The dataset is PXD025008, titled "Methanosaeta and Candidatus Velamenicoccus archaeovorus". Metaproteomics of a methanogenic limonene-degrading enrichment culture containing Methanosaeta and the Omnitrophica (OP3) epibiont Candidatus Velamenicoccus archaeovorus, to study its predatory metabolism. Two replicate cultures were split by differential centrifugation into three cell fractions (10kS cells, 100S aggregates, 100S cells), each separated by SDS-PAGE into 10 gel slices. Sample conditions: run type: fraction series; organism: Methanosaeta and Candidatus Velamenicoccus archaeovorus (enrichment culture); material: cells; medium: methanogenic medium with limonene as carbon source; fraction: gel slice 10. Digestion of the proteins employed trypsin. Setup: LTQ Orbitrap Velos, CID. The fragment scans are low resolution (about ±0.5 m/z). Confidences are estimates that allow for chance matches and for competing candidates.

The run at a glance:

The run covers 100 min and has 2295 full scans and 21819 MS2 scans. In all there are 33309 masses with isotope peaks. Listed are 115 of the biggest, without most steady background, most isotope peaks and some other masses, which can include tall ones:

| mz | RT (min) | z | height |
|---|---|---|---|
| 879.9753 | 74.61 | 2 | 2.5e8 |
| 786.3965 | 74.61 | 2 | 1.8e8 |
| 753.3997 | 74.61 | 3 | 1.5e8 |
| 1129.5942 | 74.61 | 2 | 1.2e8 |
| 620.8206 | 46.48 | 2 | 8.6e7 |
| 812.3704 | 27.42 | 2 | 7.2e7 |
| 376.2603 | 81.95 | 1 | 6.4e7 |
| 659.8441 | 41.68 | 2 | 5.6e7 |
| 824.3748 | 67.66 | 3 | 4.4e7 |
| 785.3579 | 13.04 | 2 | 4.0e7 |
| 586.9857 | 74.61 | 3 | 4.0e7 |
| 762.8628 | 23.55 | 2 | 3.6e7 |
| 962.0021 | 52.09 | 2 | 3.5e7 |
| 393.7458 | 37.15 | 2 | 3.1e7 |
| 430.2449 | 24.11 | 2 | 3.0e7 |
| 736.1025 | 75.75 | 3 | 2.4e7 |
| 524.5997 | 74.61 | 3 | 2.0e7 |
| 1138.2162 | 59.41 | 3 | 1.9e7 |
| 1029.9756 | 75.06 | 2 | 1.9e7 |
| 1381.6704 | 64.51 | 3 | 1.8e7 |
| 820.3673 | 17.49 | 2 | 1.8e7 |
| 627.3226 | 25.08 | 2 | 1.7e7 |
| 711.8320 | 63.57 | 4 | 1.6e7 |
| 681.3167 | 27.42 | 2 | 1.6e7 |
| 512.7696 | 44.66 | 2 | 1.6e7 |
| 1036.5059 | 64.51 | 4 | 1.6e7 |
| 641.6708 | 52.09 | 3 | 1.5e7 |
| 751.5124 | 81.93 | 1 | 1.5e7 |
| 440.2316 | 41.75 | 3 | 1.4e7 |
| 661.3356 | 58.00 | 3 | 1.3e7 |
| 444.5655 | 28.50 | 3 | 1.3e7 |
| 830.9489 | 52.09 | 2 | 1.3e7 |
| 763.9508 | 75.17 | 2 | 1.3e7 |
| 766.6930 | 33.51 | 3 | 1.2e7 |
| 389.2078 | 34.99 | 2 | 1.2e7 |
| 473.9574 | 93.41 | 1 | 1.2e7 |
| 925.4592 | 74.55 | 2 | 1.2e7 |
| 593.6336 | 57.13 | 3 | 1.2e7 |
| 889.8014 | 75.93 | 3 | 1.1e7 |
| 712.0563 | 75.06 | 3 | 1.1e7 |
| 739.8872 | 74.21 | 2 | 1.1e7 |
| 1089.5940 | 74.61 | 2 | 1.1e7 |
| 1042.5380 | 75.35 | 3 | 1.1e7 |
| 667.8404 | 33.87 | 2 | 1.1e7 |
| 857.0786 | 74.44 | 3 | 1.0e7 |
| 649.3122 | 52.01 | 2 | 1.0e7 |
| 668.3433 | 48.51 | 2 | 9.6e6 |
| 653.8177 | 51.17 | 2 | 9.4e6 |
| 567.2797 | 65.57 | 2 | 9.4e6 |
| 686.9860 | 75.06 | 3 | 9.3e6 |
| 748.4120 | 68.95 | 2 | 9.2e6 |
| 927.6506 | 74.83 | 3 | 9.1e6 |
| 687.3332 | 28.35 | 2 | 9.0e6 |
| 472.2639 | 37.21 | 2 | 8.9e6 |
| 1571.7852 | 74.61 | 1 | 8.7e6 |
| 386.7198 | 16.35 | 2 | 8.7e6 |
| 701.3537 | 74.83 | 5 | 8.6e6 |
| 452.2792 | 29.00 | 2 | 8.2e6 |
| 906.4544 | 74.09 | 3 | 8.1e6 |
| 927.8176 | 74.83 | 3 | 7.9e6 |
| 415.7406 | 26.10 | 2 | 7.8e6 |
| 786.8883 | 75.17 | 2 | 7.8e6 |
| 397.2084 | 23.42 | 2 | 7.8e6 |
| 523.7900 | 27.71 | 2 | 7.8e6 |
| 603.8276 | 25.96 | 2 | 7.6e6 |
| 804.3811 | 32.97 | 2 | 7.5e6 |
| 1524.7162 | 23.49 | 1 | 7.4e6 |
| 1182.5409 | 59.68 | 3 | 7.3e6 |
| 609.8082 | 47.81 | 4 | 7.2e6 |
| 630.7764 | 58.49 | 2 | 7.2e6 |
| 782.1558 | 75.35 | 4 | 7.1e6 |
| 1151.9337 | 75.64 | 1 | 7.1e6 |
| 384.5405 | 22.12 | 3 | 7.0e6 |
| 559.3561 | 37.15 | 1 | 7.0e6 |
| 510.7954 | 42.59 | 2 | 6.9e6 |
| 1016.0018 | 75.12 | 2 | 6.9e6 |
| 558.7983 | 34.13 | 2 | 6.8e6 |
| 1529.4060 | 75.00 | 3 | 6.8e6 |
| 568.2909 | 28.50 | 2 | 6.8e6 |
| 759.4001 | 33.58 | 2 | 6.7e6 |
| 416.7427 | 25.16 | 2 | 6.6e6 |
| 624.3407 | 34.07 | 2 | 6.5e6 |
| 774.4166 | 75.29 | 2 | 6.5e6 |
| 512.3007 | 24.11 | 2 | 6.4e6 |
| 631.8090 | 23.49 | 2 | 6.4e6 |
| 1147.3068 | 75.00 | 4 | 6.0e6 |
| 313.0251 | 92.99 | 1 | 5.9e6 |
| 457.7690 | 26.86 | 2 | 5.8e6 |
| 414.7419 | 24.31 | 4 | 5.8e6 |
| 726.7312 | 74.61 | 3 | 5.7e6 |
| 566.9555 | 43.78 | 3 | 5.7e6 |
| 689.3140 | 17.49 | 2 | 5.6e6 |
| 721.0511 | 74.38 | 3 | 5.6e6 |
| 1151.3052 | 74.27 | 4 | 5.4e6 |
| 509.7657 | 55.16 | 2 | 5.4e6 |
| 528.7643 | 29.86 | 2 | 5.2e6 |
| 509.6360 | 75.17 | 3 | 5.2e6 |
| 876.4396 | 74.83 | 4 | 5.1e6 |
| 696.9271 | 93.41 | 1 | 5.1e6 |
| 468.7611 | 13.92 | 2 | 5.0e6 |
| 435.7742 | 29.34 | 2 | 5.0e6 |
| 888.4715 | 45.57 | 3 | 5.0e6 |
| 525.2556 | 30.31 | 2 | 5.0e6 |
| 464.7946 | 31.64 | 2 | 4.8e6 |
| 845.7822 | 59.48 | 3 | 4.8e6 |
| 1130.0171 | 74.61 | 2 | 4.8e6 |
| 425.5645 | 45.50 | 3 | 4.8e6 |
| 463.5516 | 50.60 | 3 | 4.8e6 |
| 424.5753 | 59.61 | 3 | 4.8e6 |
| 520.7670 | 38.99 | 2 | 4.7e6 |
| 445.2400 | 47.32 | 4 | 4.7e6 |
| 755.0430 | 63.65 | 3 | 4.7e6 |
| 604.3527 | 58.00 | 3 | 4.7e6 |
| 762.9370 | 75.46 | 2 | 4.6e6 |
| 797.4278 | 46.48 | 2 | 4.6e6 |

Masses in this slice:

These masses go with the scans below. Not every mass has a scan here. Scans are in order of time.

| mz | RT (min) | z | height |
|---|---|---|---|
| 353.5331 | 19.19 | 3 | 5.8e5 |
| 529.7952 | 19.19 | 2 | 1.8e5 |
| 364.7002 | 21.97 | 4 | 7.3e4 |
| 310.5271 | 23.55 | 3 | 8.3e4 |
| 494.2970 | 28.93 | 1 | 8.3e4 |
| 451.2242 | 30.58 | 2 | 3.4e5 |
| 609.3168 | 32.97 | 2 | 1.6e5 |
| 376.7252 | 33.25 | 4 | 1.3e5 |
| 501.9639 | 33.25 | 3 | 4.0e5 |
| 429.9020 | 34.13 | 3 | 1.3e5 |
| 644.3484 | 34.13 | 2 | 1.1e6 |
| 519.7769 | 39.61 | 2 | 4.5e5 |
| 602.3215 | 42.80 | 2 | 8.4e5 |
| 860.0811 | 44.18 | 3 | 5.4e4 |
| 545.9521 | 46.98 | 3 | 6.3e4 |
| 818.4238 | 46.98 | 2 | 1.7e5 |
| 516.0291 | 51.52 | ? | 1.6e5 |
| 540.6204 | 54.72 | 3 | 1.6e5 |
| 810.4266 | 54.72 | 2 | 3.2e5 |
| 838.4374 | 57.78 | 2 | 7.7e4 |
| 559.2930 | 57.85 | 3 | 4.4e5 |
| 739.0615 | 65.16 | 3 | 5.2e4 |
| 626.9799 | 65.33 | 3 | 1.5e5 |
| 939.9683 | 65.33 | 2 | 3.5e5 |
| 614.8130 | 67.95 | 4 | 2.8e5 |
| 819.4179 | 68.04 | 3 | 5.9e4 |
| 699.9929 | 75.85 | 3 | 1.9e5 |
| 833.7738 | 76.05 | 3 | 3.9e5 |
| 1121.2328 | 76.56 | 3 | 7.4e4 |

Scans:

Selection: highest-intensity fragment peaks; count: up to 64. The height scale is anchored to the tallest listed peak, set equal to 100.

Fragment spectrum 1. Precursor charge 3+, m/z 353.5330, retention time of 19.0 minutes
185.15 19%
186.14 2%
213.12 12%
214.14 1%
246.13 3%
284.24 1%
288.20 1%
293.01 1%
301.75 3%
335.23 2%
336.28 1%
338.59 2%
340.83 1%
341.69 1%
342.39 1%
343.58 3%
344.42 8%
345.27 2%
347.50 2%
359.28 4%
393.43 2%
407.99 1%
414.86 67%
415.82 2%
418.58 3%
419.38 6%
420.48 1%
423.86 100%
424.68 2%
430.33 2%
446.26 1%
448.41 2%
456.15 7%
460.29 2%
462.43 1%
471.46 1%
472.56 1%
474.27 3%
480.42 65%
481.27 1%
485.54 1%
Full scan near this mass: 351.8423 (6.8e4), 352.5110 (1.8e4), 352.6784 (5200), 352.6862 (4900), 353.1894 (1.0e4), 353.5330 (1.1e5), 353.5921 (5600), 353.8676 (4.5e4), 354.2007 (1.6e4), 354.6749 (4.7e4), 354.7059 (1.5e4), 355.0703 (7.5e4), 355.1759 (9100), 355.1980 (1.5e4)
Potential peptides:
  VLEDKDIAR [secure]
Peak identities: 246.13 = y2, 474.27 = y4, 301.75 = y5²⁺, 423.86 = y7²⁺, 480.42 = y8²⁺, 213.12 = b2, 414.86 = y7-H2O²⁺, 185.15 = a2

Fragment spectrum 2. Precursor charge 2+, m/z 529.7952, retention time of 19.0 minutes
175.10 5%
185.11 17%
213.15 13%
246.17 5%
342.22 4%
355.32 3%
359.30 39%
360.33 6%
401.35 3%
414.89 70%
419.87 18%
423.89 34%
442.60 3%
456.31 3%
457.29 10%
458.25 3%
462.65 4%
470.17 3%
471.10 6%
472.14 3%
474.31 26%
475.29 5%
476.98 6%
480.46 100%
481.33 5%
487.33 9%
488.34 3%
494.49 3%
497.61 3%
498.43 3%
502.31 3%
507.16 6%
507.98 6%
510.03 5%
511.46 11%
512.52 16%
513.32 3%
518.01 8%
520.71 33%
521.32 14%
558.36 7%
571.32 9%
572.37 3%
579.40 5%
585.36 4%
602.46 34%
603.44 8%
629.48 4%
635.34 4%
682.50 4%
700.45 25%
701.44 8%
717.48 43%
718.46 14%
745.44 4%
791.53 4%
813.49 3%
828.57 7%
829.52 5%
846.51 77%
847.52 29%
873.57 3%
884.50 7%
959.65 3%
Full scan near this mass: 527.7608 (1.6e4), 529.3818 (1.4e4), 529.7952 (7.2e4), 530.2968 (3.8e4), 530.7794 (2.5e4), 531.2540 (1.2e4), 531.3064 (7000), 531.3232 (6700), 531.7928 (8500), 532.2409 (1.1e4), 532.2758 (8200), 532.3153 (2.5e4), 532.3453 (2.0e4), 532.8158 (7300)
The same neutral mass as scan 1, in a different charge state and at about the same time. The peaks in common include that scan's b2, y2, y4, y7²⁺ and y8²⁺.
Potential peptides:
  VLEDKDIAR [secure]
Peak identities: 175.10 = y1, 246.17 = y2, 359.30 = y3, 474.31 = y4, 602.46 = y5, 717.48 = y6, 846.51 = y7, 423.89 = y7²⁺, 959.65 = y8, 480.46 = y8²⁺, 213.15 = b2, 342.22 = b3, 457.29 = b4, 700.45 = b6, 813.49 = b7, 884.50 = b8, 456.31 = y4-H2O, 828.57 = y7-H2O, 414.89 = y7-H2O²⁺, 682.50 = b6-H2O, 185.11 = a2, 520.71 = precursor-H2O²⁺, 360.33 = y3 13C, 458.25 = b4 13C, 475.29 = y4 13C, 603.44 = y5 13C, 701.44 = b6 13C, 718.46 = y6 13C, 847.52 = y7 13C

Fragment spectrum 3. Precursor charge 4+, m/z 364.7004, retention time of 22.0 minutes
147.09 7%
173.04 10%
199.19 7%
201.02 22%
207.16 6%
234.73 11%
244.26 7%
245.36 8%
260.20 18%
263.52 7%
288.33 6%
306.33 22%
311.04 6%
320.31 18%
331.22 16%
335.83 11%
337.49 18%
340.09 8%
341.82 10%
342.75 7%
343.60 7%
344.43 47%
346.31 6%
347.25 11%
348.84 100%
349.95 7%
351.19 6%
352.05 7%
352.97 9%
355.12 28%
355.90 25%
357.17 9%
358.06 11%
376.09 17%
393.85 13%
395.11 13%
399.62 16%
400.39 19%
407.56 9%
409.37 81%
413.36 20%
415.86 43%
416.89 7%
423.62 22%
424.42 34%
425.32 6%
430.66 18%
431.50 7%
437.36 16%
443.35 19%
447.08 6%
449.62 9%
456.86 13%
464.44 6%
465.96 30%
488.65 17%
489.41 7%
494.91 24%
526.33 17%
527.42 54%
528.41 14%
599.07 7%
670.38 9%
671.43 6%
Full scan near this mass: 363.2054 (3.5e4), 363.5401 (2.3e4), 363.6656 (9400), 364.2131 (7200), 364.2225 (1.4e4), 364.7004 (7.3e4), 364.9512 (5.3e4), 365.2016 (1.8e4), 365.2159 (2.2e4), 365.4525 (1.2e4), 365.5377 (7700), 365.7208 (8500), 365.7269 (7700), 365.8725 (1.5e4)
Potential peptides:
  M(ox)KHIIFSDHALK [secure]
Peak identities: 147.09 = y1, 260.20 = y2, 331.22 = y3, 670.38 = y6, 335.83 = y6²⁺, 409.37 = y7²⁺, 465.96 = y8²⁺, 348.84 = y9³⁺, 413.36 = b3, 207.16 = b3²⁺, 526.33 = b4, 320.31 = b5²⁺, 494.91 = b8²⁺, 599.07 = b10²⁺

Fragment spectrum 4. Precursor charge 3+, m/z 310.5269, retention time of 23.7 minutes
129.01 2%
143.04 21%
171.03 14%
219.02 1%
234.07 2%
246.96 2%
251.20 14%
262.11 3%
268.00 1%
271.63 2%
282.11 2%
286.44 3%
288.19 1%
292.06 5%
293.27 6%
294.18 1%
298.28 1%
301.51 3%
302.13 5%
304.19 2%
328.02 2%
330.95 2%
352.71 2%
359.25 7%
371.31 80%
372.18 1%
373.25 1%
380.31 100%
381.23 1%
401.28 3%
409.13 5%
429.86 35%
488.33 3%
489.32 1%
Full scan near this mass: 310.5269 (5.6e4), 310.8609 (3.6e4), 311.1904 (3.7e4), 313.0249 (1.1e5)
Potential peptides:
  IGIEKLEK [outside chance]
Peak identities: 380.31 = y6²⁺, 171.03 = b2, 143.04 = a2, 371.31 = y6-H2O²⁺ or y3-H2O

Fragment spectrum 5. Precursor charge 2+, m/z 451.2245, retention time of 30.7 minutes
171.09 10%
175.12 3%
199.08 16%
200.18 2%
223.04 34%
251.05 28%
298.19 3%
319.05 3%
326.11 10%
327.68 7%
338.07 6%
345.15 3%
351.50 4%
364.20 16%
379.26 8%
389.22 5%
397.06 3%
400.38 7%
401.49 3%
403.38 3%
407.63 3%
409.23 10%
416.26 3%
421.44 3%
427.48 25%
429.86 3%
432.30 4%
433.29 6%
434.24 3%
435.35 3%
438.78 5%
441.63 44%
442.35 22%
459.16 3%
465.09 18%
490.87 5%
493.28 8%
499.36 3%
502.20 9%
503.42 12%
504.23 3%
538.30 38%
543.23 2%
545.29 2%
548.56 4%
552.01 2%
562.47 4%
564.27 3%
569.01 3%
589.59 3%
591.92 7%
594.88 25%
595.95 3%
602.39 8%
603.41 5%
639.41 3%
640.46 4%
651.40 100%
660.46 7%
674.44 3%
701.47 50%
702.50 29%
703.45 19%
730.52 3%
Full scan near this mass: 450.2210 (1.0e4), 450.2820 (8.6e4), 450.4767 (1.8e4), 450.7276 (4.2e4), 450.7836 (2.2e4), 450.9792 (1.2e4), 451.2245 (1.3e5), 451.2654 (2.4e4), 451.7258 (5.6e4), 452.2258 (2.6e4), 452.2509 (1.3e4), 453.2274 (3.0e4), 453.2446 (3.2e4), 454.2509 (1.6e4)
Potential peptides: unidentified

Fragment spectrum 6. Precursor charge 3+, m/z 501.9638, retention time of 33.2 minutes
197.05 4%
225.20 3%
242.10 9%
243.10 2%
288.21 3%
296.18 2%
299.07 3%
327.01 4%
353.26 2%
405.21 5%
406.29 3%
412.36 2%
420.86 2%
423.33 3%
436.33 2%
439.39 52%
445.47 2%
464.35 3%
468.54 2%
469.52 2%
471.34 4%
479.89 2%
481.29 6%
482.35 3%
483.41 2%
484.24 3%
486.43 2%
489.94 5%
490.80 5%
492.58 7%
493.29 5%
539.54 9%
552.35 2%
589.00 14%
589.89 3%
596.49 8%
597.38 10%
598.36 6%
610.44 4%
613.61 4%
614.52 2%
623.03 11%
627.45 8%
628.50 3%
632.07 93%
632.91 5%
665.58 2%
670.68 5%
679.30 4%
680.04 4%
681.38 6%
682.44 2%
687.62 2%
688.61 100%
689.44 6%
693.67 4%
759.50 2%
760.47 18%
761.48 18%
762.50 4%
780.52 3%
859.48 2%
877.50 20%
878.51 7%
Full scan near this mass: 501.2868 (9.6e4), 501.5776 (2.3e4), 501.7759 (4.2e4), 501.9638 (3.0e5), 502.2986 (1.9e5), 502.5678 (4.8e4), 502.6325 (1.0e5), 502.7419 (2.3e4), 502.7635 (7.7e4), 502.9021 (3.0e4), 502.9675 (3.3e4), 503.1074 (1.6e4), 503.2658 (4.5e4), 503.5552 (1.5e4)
Potential peptides:
  KIASVKPVEEYLK [secure]
Peak identities: 423.33 = y3, 552.35 = y4, 681.38 = y5, 780.52 = y6, 877.50 = y7, 439.39 = y7²⁺, 596.49 = y10²⁺, 632.07 = y11²⁺, 688.61 = y12²⁺, 627.45 = b6, 225.20 = b2-NH3, 481.29 = b5-H2O, 242.10 = b2 or y2-H2O, 623.03 = b11²⁺ or y11-H2O²⁺, 628.50 = b6 13C, 682.44 = y5 13C, 878.51 = y7 13C

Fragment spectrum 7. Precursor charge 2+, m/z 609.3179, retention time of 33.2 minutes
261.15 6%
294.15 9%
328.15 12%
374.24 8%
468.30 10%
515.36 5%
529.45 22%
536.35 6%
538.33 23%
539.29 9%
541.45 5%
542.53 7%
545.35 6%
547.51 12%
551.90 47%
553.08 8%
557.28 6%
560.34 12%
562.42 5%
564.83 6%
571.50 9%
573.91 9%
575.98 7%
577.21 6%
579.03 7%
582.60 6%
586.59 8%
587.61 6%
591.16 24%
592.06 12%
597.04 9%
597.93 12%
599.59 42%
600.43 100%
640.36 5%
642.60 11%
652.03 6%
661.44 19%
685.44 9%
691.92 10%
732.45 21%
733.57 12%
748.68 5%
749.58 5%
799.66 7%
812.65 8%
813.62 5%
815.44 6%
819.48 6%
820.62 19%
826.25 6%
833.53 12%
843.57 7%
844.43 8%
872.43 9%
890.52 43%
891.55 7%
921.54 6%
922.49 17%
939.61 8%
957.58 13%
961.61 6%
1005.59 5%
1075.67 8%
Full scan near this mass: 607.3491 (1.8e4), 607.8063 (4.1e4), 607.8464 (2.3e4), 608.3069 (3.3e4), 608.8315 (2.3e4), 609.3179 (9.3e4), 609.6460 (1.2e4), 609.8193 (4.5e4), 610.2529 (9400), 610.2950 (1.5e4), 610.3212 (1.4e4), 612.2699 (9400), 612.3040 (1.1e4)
Potential peptides:
  AAGGAGTATWLGGK [secure]
Peak identities: 261.15 = y3, 374.24 = y4, 560.34 = y5, 661.44 = y6, 732.45 = y7, 833.53 = y8, 890.52 = y9, 961.61 = y10, 1075.67 = y12, 538.33 = y12²⁺, 573.91 = y13²⁺, 328.15 = b5, 557.28 = b8, 844.43 = b10, 957.58 = b11, 815.44 = y8-H2O, 468.30 = b7-H2O, 640.36 = b9-H2O, 939.61 = b11-H2O, 600.43 = precursor-H2O²⁺, 733.57 = y7 13C, 891.55 = y9 13C

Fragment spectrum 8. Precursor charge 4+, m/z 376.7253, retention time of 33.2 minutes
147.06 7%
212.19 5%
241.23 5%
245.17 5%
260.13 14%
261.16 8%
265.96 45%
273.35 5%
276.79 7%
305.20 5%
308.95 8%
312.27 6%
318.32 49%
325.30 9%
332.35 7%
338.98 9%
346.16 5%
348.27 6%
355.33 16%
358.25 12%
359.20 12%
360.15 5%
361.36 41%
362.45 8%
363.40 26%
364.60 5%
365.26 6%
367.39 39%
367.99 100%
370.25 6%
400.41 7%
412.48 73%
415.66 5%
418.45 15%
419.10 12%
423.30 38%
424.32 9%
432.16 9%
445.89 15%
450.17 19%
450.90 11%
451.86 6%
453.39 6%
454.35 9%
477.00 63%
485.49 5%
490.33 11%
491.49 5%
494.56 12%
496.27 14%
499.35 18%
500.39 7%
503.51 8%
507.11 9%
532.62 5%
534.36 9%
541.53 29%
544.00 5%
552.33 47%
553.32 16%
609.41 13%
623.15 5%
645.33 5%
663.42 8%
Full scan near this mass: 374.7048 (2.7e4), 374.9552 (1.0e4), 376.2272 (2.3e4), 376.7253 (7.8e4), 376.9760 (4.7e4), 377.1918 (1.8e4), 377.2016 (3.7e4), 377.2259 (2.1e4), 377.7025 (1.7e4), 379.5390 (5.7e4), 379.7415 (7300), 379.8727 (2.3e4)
Potential peptides:
  KIASVKPVEEYLK [secure]
Peak identities: 147.06 = y1, 260.13 = y2, 423.30 = y3, 552.33 = y4, 503.51 = y8²⁺, 400.41 = b4, 499.35 = b5, 412.48 = b8²⁺, 477.00 = b9²⁺, 318.32 = b9³⁺, 541.53 = b10²⁺, 361.36 = b10³⁺, 534.36 = y4-H2O, 663.42 = y5-H2O, 424.32 = y3 13C, 500.39 = b5 13C, 553.32 = y4 13C

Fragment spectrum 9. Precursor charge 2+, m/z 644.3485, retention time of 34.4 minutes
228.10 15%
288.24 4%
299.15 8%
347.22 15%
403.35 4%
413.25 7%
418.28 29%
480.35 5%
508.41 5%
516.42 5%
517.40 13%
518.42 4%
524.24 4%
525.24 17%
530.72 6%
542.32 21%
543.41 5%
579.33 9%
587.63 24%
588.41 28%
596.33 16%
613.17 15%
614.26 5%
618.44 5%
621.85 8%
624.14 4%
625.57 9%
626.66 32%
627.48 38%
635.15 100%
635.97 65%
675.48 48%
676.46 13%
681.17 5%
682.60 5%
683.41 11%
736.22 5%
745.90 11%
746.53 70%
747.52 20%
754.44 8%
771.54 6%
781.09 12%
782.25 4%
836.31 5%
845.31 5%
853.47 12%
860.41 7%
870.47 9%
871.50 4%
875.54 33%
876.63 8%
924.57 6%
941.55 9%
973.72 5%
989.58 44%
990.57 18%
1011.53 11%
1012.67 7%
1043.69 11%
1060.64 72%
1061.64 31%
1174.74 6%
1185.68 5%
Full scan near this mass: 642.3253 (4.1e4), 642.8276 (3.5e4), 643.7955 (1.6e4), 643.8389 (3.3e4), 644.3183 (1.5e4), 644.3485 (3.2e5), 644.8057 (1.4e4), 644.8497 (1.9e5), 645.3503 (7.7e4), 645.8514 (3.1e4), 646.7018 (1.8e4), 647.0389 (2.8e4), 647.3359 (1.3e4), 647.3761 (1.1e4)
Potential peptides:
  INANEASAVASLK [secure]
Peak identities: 347.22 = y3, 418.28 = y4, 517.40 = y5, 588.41 = y6, 675.48 = y7, 746.53 = y8, 875.54 = y9, 989.58 = y10, 1060.64 = y11, 1174.74 = y12, 228.10 = b2, 299.15 = b3, 413.25 = b4, 542.32 = b5, 771.54 = b8, 870.47 = b9, 941.55 = b10, 524.24 = b5-H2O, 525.24 = b5-NH3, 596.33 = b6-NH3, 683.41 = b7-NH3, 754.44 = b8-NH3, 853.47 = b9-NH3, 924.57 = b10-NH3, 1011.53 = b11-NH3, 635.15 = precursor-H2O²⁺, 518.42 = y5 13C, 543.41 = b5 13C, 676.46 = y7 13C, 747.52 = y8 13C, 871.50 = b9 13C, 876.63 = y9 13C, 990.57 = y10 13C, 1012.67 = b11-NH3 13C, 1061.64 = y11 13C

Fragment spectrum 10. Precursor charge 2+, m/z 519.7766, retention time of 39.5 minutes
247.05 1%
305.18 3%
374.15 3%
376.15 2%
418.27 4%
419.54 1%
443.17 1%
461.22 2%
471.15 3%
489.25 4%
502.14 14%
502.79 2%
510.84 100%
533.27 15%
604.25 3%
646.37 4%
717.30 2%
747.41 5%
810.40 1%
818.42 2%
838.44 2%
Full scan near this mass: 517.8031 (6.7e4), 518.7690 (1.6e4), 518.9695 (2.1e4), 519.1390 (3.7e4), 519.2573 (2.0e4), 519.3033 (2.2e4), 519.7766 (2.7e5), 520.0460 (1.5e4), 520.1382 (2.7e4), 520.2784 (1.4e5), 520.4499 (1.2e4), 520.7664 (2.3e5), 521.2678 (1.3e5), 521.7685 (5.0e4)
Potential peptides:
  QYTIDLTGK [secure]
Peak identities: 305.18 = y3, 418.27 = y4, 533.27 = y5, 646.37 = y6, 747.41 = y7, 374.15 = y7²⁺, 376.15 = b3-NH3, 489.25 = b4-NH3, 604.25 = b5-NH3, 717.30 = b6-NH3, 818.42 = b7-NH3, 510.84 = precursor-H2O²⁺

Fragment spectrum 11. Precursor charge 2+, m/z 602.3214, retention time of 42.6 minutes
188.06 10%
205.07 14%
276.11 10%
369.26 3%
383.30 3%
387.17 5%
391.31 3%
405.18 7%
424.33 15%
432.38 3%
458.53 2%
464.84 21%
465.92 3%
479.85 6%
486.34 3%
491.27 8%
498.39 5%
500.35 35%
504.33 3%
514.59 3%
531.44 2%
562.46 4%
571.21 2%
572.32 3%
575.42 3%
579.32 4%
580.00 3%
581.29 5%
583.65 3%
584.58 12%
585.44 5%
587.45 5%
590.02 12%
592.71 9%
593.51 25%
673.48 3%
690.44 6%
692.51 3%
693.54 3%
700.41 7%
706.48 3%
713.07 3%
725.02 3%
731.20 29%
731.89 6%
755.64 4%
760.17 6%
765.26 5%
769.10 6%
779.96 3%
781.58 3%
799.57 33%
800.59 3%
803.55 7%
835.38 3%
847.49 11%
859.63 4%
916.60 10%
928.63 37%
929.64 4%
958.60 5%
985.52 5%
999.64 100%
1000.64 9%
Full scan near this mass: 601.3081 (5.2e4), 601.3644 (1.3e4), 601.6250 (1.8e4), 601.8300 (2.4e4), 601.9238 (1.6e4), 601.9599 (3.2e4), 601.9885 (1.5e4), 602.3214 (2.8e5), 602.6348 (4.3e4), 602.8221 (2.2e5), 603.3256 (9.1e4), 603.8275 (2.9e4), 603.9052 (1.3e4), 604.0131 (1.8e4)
Potential peptides:
  RIVETTVEAW [secure]
Peak identities: 205.07 = y1, 276.11 = y2, 405.18 = y3, 504.33 = y4, 706.48 = y6, 835.38 = y7, 369.26 = b3, 498.39 = b4, 700.41 = b6, 799.57 = b7, 928.63 = b8, 464.84 = b8²⁺, 999.64 = b9, 500.35 = b9²⁺, 188.06 = y1-NH3, 387.17 = y3-H2O, 486.34 = y4-H2O, 581.29 = b5-H2O, 593.51 = precursor-H2O²⁺, 800.59 = b7 13C, 929.64 = b8 13C, 1000.64 = b9 13C

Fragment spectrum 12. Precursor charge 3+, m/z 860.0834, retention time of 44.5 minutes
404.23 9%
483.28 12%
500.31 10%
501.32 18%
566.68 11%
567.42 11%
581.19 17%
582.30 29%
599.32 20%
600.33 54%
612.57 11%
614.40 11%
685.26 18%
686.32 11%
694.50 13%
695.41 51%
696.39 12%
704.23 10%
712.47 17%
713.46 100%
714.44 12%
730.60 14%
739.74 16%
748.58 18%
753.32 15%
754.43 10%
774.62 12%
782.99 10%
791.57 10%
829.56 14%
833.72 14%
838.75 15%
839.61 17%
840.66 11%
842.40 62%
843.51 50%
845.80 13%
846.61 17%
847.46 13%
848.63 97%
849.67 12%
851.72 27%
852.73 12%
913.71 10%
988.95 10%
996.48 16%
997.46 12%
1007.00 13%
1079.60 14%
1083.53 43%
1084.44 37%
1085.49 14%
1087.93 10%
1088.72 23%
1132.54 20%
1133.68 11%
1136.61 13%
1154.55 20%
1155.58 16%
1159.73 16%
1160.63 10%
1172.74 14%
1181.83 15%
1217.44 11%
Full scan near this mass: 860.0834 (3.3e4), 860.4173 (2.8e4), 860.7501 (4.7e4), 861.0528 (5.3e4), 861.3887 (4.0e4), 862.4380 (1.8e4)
Potential peptides:
  LKETGGVSYTVSTTASQDDAYWAK [probable]
Peak identities: 404.23 = y3, 567.42 = y4, 753.32 = y6, 996.48 = y8, 1083.53 = y9, 1154.55 = y10, 748.58 = b15²⁺, 913.71 = b18²⁺, 997.46 = y8 13C, 1084.44 = y9 13C, 1155.58 = y10 13C

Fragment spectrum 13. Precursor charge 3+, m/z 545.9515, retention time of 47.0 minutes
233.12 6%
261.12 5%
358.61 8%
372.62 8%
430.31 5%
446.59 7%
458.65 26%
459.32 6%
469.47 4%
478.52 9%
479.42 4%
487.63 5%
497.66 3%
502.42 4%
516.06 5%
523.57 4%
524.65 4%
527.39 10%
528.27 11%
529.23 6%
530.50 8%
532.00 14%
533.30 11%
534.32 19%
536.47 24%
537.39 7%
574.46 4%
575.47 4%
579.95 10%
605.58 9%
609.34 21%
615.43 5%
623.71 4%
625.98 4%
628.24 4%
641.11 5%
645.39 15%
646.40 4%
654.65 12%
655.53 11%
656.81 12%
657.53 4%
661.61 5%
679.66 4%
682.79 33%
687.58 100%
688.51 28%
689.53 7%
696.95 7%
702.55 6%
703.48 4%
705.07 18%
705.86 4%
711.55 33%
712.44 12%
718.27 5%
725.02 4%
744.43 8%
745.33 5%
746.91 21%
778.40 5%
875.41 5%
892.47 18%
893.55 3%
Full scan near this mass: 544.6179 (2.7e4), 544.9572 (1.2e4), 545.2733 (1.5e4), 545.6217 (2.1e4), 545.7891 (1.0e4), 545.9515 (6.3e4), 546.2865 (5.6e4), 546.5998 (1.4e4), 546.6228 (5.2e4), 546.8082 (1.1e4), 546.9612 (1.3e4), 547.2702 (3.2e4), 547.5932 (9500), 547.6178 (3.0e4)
Potential peptides:
  IIAEM(ox)AVNDNAAFLK [probable]
Peak identities: 778.40 = y7, 892.47 = y8, 532.00 = y10²⁺, 605.58 = y11²⁺, 574.46 = b5, 645.39 = b6, 744.43 = b7, 579.95 = b11²⁺, 478.52 = y4 or b9-H2O²⁺, 745.33 = b7 13C, 893.55 = y8 13C

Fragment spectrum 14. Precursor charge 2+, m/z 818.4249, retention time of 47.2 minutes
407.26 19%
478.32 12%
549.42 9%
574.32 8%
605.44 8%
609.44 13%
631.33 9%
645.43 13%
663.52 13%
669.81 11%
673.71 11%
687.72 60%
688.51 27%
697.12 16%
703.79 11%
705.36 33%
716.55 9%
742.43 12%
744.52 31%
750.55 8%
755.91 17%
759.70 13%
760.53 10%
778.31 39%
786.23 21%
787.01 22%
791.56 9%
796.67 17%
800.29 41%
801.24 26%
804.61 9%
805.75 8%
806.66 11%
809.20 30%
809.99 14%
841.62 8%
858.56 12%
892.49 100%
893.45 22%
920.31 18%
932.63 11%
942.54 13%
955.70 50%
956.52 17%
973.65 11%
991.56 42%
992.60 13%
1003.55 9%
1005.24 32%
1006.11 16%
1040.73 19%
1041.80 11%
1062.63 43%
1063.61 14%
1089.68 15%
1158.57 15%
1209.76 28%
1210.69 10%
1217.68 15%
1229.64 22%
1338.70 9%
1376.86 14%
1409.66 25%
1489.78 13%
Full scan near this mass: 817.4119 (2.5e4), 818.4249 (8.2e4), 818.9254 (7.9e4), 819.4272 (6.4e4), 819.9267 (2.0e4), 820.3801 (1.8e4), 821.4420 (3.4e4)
Same neutral mass as scan 13, at another charge and at about the same time. Shared peaks include scan 13's b5, b7, y7, y8 and y11²⁺.
Potential peptides:
  IIAEM(ox)AVNDNAAFLK [secure]
Peak identities: 407.26 = y3, 478.32 = y4, 549.42 = y5, 663.52 = y6, 778.31 = y7, 892.49 = y8, 991.56 = y9, 1062.63 = y10, 1209.76 = y11, 605.44 = y11²⁺, 1338.70 = y12, 669.81 = y12²⁺, 1409.66 = y13, 705.36 = y13²⁺, 574.32 = b5, 744.52 = b7, 858.56 = b8, 1158.57 = b11, 1229.64 = b12, 1489.78 = b14, 645.43 = b6 or y6-H2O, 809.20 = precursor-H2O²⁺, 893.45 = y8 13C, 992.60 = y9 13C, 1063.61 = y10 13C, 1210.69 = y11 13C

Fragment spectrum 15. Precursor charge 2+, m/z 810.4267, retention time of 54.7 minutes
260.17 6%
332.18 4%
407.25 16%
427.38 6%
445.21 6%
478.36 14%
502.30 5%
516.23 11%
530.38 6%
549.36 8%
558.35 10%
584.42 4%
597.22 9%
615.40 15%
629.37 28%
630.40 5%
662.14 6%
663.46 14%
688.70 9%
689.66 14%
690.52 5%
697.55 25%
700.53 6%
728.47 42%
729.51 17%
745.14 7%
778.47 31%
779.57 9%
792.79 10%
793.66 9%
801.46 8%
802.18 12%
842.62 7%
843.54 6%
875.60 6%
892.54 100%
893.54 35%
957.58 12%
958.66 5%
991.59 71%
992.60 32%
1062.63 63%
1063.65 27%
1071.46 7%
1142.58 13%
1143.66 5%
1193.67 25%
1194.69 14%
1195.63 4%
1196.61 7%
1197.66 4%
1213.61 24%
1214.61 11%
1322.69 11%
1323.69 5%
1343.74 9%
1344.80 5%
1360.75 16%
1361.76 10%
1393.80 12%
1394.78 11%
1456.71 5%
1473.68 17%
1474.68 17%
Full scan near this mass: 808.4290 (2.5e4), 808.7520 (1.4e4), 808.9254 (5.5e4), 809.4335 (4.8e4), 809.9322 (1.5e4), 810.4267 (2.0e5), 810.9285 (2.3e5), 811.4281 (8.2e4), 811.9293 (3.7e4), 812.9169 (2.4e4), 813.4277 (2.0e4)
Compared with scan 13, the neutral mass is about 15.99 Da lighter. The peaks in common include scan 13's y7 and y8. Moved by the same mass: that scan's b5 to 558.35, b6 to 629.37, b7 to 728.47.
Potential peptides:
  IIAEMAVNDNAAFLK [secure]
Peak identities: 260.17 = y2, 407.25 = y3, 478.36 = y4, 549.36 = y5, 663.46 = y6, 778.47 = y7, 892.54 = y8, 991.59 = y9, 1062.63 = y10, 1193.67 = y11, 1322.69 = y12, 662.14 = y12²⁺, 1393.80 = y13, 697.55 = y13²⁺, 427.38 = b4, 558.35 = b5, 629.37 = b6, 728.47 = b7, 842.62 = b8, 957.58 = b9, 1071.46 = b10, 1142.58 = b11, 1213.61 = b12, 1360.75 = b13, 1473.68 = b14, 875.60 = y8-NH3, 745.14 = y14-H2O²⁺, 1196.61 = b12-NH3, 1343.74 = b13-NH3, 1456.71 = b14-NH3, 530.38 = a5, 700.53 = a7, 801.46 = precursor-H2O²⁺, 630.40 = b6 13C, 729.51 = b7 13C, 779.57 = y7 13C, 893.54 = y8 13C, 958.66 = b9 13C, 992.60 = y9 13C, 1063.65 = y10 13C, 1143.66 = b11 13C, 1194.69 = y11 13C, 1197.66 = b12-NH3 13C, 1214.61 = b12 13C, 1323.69 = y12 13C, 1344.80 = b13-NH3 13C, 1361.76 = b13 13C, 1394.78 = y13 13C, 1474.68 = b14 13C

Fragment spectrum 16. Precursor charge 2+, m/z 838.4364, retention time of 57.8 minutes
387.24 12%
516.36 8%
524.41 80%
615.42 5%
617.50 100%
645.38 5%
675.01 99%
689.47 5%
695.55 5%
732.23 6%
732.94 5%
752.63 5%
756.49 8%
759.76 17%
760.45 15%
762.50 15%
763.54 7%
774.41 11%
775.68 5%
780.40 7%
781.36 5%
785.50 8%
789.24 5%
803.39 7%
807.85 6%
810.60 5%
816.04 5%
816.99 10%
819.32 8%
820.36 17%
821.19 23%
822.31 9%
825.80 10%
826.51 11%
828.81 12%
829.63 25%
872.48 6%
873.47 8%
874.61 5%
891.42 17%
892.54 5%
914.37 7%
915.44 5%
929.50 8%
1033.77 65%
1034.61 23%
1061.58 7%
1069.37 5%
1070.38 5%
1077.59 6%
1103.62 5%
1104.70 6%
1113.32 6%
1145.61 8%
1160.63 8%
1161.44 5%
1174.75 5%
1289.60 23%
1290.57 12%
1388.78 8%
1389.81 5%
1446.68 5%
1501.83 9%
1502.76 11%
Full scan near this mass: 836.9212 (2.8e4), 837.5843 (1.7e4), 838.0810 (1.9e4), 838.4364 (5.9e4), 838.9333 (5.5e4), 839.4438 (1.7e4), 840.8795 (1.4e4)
Potential peptides:
  VLDDADREFVEVLR [secure]
Peak identities: 387.24 = y3, 516.36 = y4, 615.42 = y5, 762.50 = y6, 891.42 = y7, 524.41 = y8²⁺, 617.50 = y10²⁺, 675.01 = y11²⁺, 785.50 = b7, 914.37 = b8, 1061.58 = b9, 1160.63 = b10, 1289.60 = b11, 1388.78 = b12, 1501.83 = b13, 873.47 = y7-H2O, 1145.61 = y9-NH3, 1446.68 = y12-NH3, 829.63 = precursor-H2O²⁺, 763.54 = y6 13C, 874.61 = y7-H2O 13C, 892.54 = y7 13C, 915.44 = b8 13C, 1161.44 = b10 13C, 1290.57 = b11 13C, 1389.81 = b12 13C

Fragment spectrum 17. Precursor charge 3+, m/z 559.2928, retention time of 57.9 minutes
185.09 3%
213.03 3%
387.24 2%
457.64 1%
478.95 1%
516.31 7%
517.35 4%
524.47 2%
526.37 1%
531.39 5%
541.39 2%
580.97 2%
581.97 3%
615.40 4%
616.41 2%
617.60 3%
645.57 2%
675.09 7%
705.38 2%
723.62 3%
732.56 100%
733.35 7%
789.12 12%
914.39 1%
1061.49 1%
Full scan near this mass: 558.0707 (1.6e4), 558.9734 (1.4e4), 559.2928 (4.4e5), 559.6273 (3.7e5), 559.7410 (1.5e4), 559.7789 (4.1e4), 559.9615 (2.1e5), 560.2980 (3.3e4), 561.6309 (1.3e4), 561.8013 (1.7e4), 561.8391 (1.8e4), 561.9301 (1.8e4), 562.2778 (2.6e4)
Same neutral mass as scan 16, in a different charge state and at about the same time. The peaks in common include scan 16's b8, b9, y3, y4, y5, y10²⁺ and y11²⁺.
Potential peptides:
  VLDDADREFVEVLR [secure]
Peak identities: 387.24 = y3, 516.31 = y4, 615.40 = y5, 581.97 = y9²⁺, 617.60 = y10²⁺, 675.09 = y11²⁺, 732.56 = y12²⁺, 789.12 = y13²⁺, 213.03 = b2, 914.39 = b8, 1061.49 = b9, 531.39 = b9²⁺, 580.97 = b10²⁺, 645.57 = b11²⁺, 185.09 = a2, 616.41 = y5 13C

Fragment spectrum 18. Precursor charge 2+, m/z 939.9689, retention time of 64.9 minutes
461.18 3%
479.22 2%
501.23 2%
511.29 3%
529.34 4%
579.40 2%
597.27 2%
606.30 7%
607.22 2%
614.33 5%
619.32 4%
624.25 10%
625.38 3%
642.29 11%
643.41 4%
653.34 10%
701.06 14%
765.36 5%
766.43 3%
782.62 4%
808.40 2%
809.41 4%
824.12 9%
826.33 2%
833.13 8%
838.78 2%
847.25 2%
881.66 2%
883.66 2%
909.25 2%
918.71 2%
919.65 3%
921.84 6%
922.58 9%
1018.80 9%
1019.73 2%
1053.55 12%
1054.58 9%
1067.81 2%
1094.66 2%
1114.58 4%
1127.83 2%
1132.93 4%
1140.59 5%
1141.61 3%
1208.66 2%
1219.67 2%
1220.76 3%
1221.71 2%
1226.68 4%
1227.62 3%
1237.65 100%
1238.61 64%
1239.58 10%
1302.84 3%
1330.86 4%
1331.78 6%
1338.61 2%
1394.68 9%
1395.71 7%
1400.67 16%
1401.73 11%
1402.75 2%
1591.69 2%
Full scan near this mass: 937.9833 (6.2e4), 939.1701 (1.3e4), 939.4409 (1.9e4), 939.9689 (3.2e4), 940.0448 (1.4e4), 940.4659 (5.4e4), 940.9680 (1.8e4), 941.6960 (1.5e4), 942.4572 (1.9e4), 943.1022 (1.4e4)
Potential peptides:
  ITTYYPSPFGVYSDLR [secure]
Peak identities: 653.34 = y5, 809.41 = y7, 1053.55 = y9, 1140.59 = y10, 1237.65 = y11, 619.32 = y11²⁺, 1400.67 = y12, 701.06 = y12²⁺, 782.62 = y13²⁺, 833.13 = y14²⁺, 883.66 = y15²⁺, 479.22 = b4, 642.29 = b5, 826.33 = b7, 1226.68 = b11, 1591.69 = b14, 1219.67 = y11-H2O, 824.12 = y14-H2O²⁺, 461.18 = b4-H2O, 624.25 = b5-H2O, 808.40 = b7-H2O, 1208.66 = b11-H2O, 614.33 = a5, 625.38 = b5-H2O 13C, 643.41 = b5 13C, 1054.58 = y9 13C, 1141.61 = y10 13C, 1227.62 = b11 13C, 1238.61 = y11 13C, 1401.73 = y12 13C

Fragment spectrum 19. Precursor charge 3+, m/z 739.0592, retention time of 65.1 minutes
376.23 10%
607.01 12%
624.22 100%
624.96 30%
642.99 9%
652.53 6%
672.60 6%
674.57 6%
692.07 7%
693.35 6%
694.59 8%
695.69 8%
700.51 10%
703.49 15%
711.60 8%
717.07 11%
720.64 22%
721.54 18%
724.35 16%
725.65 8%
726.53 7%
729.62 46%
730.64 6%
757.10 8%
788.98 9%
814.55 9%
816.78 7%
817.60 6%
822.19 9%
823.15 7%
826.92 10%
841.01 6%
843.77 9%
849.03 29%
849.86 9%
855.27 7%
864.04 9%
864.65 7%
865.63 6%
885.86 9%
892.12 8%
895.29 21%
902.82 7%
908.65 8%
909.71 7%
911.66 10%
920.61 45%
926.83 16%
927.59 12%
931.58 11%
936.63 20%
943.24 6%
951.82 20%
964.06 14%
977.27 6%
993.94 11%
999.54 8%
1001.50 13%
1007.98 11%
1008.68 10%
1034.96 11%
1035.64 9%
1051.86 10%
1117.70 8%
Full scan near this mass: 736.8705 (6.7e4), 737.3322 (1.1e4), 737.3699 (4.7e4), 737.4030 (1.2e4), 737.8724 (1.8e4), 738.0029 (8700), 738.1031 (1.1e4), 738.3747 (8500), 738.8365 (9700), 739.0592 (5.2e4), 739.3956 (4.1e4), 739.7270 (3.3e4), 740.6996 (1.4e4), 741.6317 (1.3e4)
Potential peptides:
  DIMTRPVITADADLDVLSAAK [secure]
Peak identities: 376.23 = y4, 703.49 = y7, 931.58 = y9, 1117.70 = y11, 642.99 = b12²⁺, 700.51 = b13²⁺, 757.10 = b14²⁺, 814.55 = b15²⁺, 864.04 = b16²⁺, 920.61 = b17²⁺, 964.06 = b18²⁺, 1034.96 = b20²⁺, 908.65 = b8-H2O, 911.66 = b17-H2O²⁺

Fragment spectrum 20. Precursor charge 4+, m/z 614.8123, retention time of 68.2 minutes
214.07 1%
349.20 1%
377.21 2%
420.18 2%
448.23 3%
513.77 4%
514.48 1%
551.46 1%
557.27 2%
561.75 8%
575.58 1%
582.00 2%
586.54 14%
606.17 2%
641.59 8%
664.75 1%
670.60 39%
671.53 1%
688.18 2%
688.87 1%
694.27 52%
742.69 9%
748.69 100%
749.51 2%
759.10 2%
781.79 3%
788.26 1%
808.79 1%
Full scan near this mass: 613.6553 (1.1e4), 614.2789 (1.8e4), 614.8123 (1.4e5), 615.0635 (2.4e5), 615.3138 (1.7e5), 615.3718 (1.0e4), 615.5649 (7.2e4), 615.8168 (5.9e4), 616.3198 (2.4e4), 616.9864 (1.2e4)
Potential peptides:
  GGVYASAQALADHAVQAAHGLSSFK [probable]
Peak identities: 513.77 = y15³⁺, 641.59 = y19³⁺, 670.60 = y20³⁺, 694.27 = y21³⁺, 748.69 = y22³⁺, 448.23 = b5, 688.18 = y21-H2O³⁺, 742.69 = y22-H2O³⁺ or y22-NH3³⁺

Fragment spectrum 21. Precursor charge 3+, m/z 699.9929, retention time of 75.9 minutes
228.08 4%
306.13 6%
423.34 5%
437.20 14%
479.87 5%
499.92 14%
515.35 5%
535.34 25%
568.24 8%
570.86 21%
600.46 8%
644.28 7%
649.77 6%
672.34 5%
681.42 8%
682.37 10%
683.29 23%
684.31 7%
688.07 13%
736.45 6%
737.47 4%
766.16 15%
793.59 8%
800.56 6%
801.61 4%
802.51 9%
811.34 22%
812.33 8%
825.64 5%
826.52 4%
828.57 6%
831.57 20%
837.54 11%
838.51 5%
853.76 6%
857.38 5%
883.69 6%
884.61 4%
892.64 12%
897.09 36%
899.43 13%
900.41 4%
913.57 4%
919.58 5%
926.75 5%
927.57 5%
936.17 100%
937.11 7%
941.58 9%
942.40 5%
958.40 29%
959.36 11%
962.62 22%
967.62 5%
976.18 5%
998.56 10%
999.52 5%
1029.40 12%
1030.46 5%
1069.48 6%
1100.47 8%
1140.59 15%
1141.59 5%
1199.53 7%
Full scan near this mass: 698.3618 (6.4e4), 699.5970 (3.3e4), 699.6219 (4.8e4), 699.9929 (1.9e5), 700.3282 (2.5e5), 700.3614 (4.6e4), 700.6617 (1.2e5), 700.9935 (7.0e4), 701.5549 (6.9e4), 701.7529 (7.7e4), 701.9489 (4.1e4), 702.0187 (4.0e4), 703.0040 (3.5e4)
Potential peptides: not identified

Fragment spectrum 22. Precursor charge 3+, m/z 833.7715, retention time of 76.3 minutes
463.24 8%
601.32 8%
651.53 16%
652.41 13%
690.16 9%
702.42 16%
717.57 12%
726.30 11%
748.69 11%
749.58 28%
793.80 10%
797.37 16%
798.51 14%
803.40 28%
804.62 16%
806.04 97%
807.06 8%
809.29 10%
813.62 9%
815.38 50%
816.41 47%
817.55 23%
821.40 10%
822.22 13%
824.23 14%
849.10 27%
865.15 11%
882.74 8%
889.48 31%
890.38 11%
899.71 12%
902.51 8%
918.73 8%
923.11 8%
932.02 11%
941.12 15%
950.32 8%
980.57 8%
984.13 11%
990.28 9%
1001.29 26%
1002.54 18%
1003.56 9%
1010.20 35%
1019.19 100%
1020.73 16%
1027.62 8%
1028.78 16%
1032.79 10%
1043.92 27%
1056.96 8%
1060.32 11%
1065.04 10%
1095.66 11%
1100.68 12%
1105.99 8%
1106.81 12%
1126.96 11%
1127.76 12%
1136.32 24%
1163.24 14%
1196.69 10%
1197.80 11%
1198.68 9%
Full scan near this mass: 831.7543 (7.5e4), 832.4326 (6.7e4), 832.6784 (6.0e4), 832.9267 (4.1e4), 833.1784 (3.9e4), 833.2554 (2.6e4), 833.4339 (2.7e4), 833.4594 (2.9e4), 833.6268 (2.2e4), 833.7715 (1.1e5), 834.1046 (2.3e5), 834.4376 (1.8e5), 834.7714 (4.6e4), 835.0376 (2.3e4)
Potential peptides:
  DIAYPVMVLPINAWLTTDDPVR [probable]
Peak identities: 601.32 = y5, 702.42 = y6, 803.40 = y7, 749.58 = y13²⁺, 806.04 = y14²⁺, 1019.19 = y18²⁺, 1100.68 = y19²⁺, 1136.32 = y20²⁺, 463.24 = b4, 889.48 = b8, 849.10 = b15²⁺, 899.71 = b16²⁺, 950.32 = b17²⁺, 1065.04 = b19²⁺, 1163.24 = b21²⁺, 1010.20 = y18-H2O²⁺, 890.38 = b8 13C

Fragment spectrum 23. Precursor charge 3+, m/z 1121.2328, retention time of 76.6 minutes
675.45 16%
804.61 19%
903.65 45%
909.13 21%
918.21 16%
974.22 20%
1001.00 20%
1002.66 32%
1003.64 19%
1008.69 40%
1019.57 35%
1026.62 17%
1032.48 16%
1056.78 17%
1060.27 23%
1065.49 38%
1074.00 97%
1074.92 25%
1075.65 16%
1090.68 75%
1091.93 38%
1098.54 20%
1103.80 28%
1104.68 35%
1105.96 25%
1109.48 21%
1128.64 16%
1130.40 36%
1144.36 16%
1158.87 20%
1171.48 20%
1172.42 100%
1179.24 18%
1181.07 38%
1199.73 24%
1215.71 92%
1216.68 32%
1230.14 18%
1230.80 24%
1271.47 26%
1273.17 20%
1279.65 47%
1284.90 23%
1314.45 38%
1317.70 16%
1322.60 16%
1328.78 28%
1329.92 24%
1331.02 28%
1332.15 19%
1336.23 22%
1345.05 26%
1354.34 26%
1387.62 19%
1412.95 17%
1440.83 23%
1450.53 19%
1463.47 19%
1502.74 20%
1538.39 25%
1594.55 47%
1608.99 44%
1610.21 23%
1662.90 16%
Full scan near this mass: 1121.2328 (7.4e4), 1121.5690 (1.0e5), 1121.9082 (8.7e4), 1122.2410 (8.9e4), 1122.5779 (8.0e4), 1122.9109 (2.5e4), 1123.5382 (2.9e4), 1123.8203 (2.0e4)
Potential peptides:
  RDEAFLSSLAPNYGGNLDIIGGVVVESGDGALR [probable]
Peak identities: 675.45 = y7, 804.61 = y8, 1002.66 = y10, 1215.71 = y13, 1328.78 = y14, 1172.42 = y24²⁺, 1019.57 = b9, 1090.68 = b10, 1074.00 = b20²⁺, 1181.07 = b23²⁺, 1230.14 = b24²⁺, 1279.65 = b25²⁺, 1594.55 = b32²⁺, 1008.69 = b19-H2O²⁺, 903.65 = b17²⁺ or y9, 1003.64 = y10 13C, 1216.68 = y13 13C, 1329.92 = y14 13C

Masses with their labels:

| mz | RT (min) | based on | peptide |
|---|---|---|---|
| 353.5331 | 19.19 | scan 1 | VLEDKDIAR |
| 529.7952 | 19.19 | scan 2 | VLEDKDIAR |
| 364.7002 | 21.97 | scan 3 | M(ox)KHIIFSDHALK |
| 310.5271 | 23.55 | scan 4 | IGIEKLEK (only a guess) |
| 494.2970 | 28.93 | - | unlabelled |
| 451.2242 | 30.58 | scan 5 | unlabelled |
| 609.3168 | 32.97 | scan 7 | AAGGAGTATWLGGK |
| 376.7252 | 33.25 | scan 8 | KIASVKPVEEYLK |
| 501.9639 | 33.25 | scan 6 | KIASVKPVEEYLK |
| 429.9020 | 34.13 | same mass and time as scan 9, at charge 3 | INANEASAVASLK |
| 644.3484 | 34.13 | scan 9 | INANEASAVASLK |
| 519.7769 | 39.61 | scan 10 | QYTIDLTGK |
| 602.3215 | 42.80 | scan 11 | RIVETTVEAW |
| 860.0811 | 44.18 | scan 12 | LKETGGVSYTVSTTASQDDAYWAK |
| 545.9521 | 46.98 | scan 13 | IIAEM(ox)AVNDNAAFLK |
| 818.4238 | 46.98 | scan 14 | IIAEM(ox)AVNDNAAFLK |
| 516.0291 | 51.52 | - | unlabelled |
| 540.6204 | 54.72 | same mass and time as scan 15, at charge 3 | IIAEMAVNDNAAFLK |
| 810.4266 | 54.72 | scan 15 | IIAEMAVNDNAAFLK |
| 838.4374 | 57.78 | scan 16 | VLDDADREFVEVLR |
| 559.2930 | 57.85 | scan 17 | VLDDADREFVEVLR |
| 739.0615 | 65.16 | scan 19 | DIMTRPVITADADLDVLSAAK |
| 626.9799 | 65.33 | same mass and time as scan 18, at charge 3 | ITTYYPSPFGVYSDLR |
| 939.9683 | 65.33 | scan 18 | ITTYYPSPFGVYSDLR |
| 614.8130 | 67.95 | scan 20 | GGVYASAQALADHAVQAAHGLSSFK |
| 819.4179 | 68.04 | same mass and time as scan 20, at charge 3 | GGVYASAQALADHAVQAAHGLSSFK |
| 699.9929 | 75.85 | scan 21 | unlabelled |
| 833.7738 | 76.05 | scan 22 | DIAYPVMVLPINAWLTTDDPVR |
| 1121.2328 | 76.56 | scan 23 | RDEAFLSSLAPNYGGNLDIIGGVVVESGDGALR |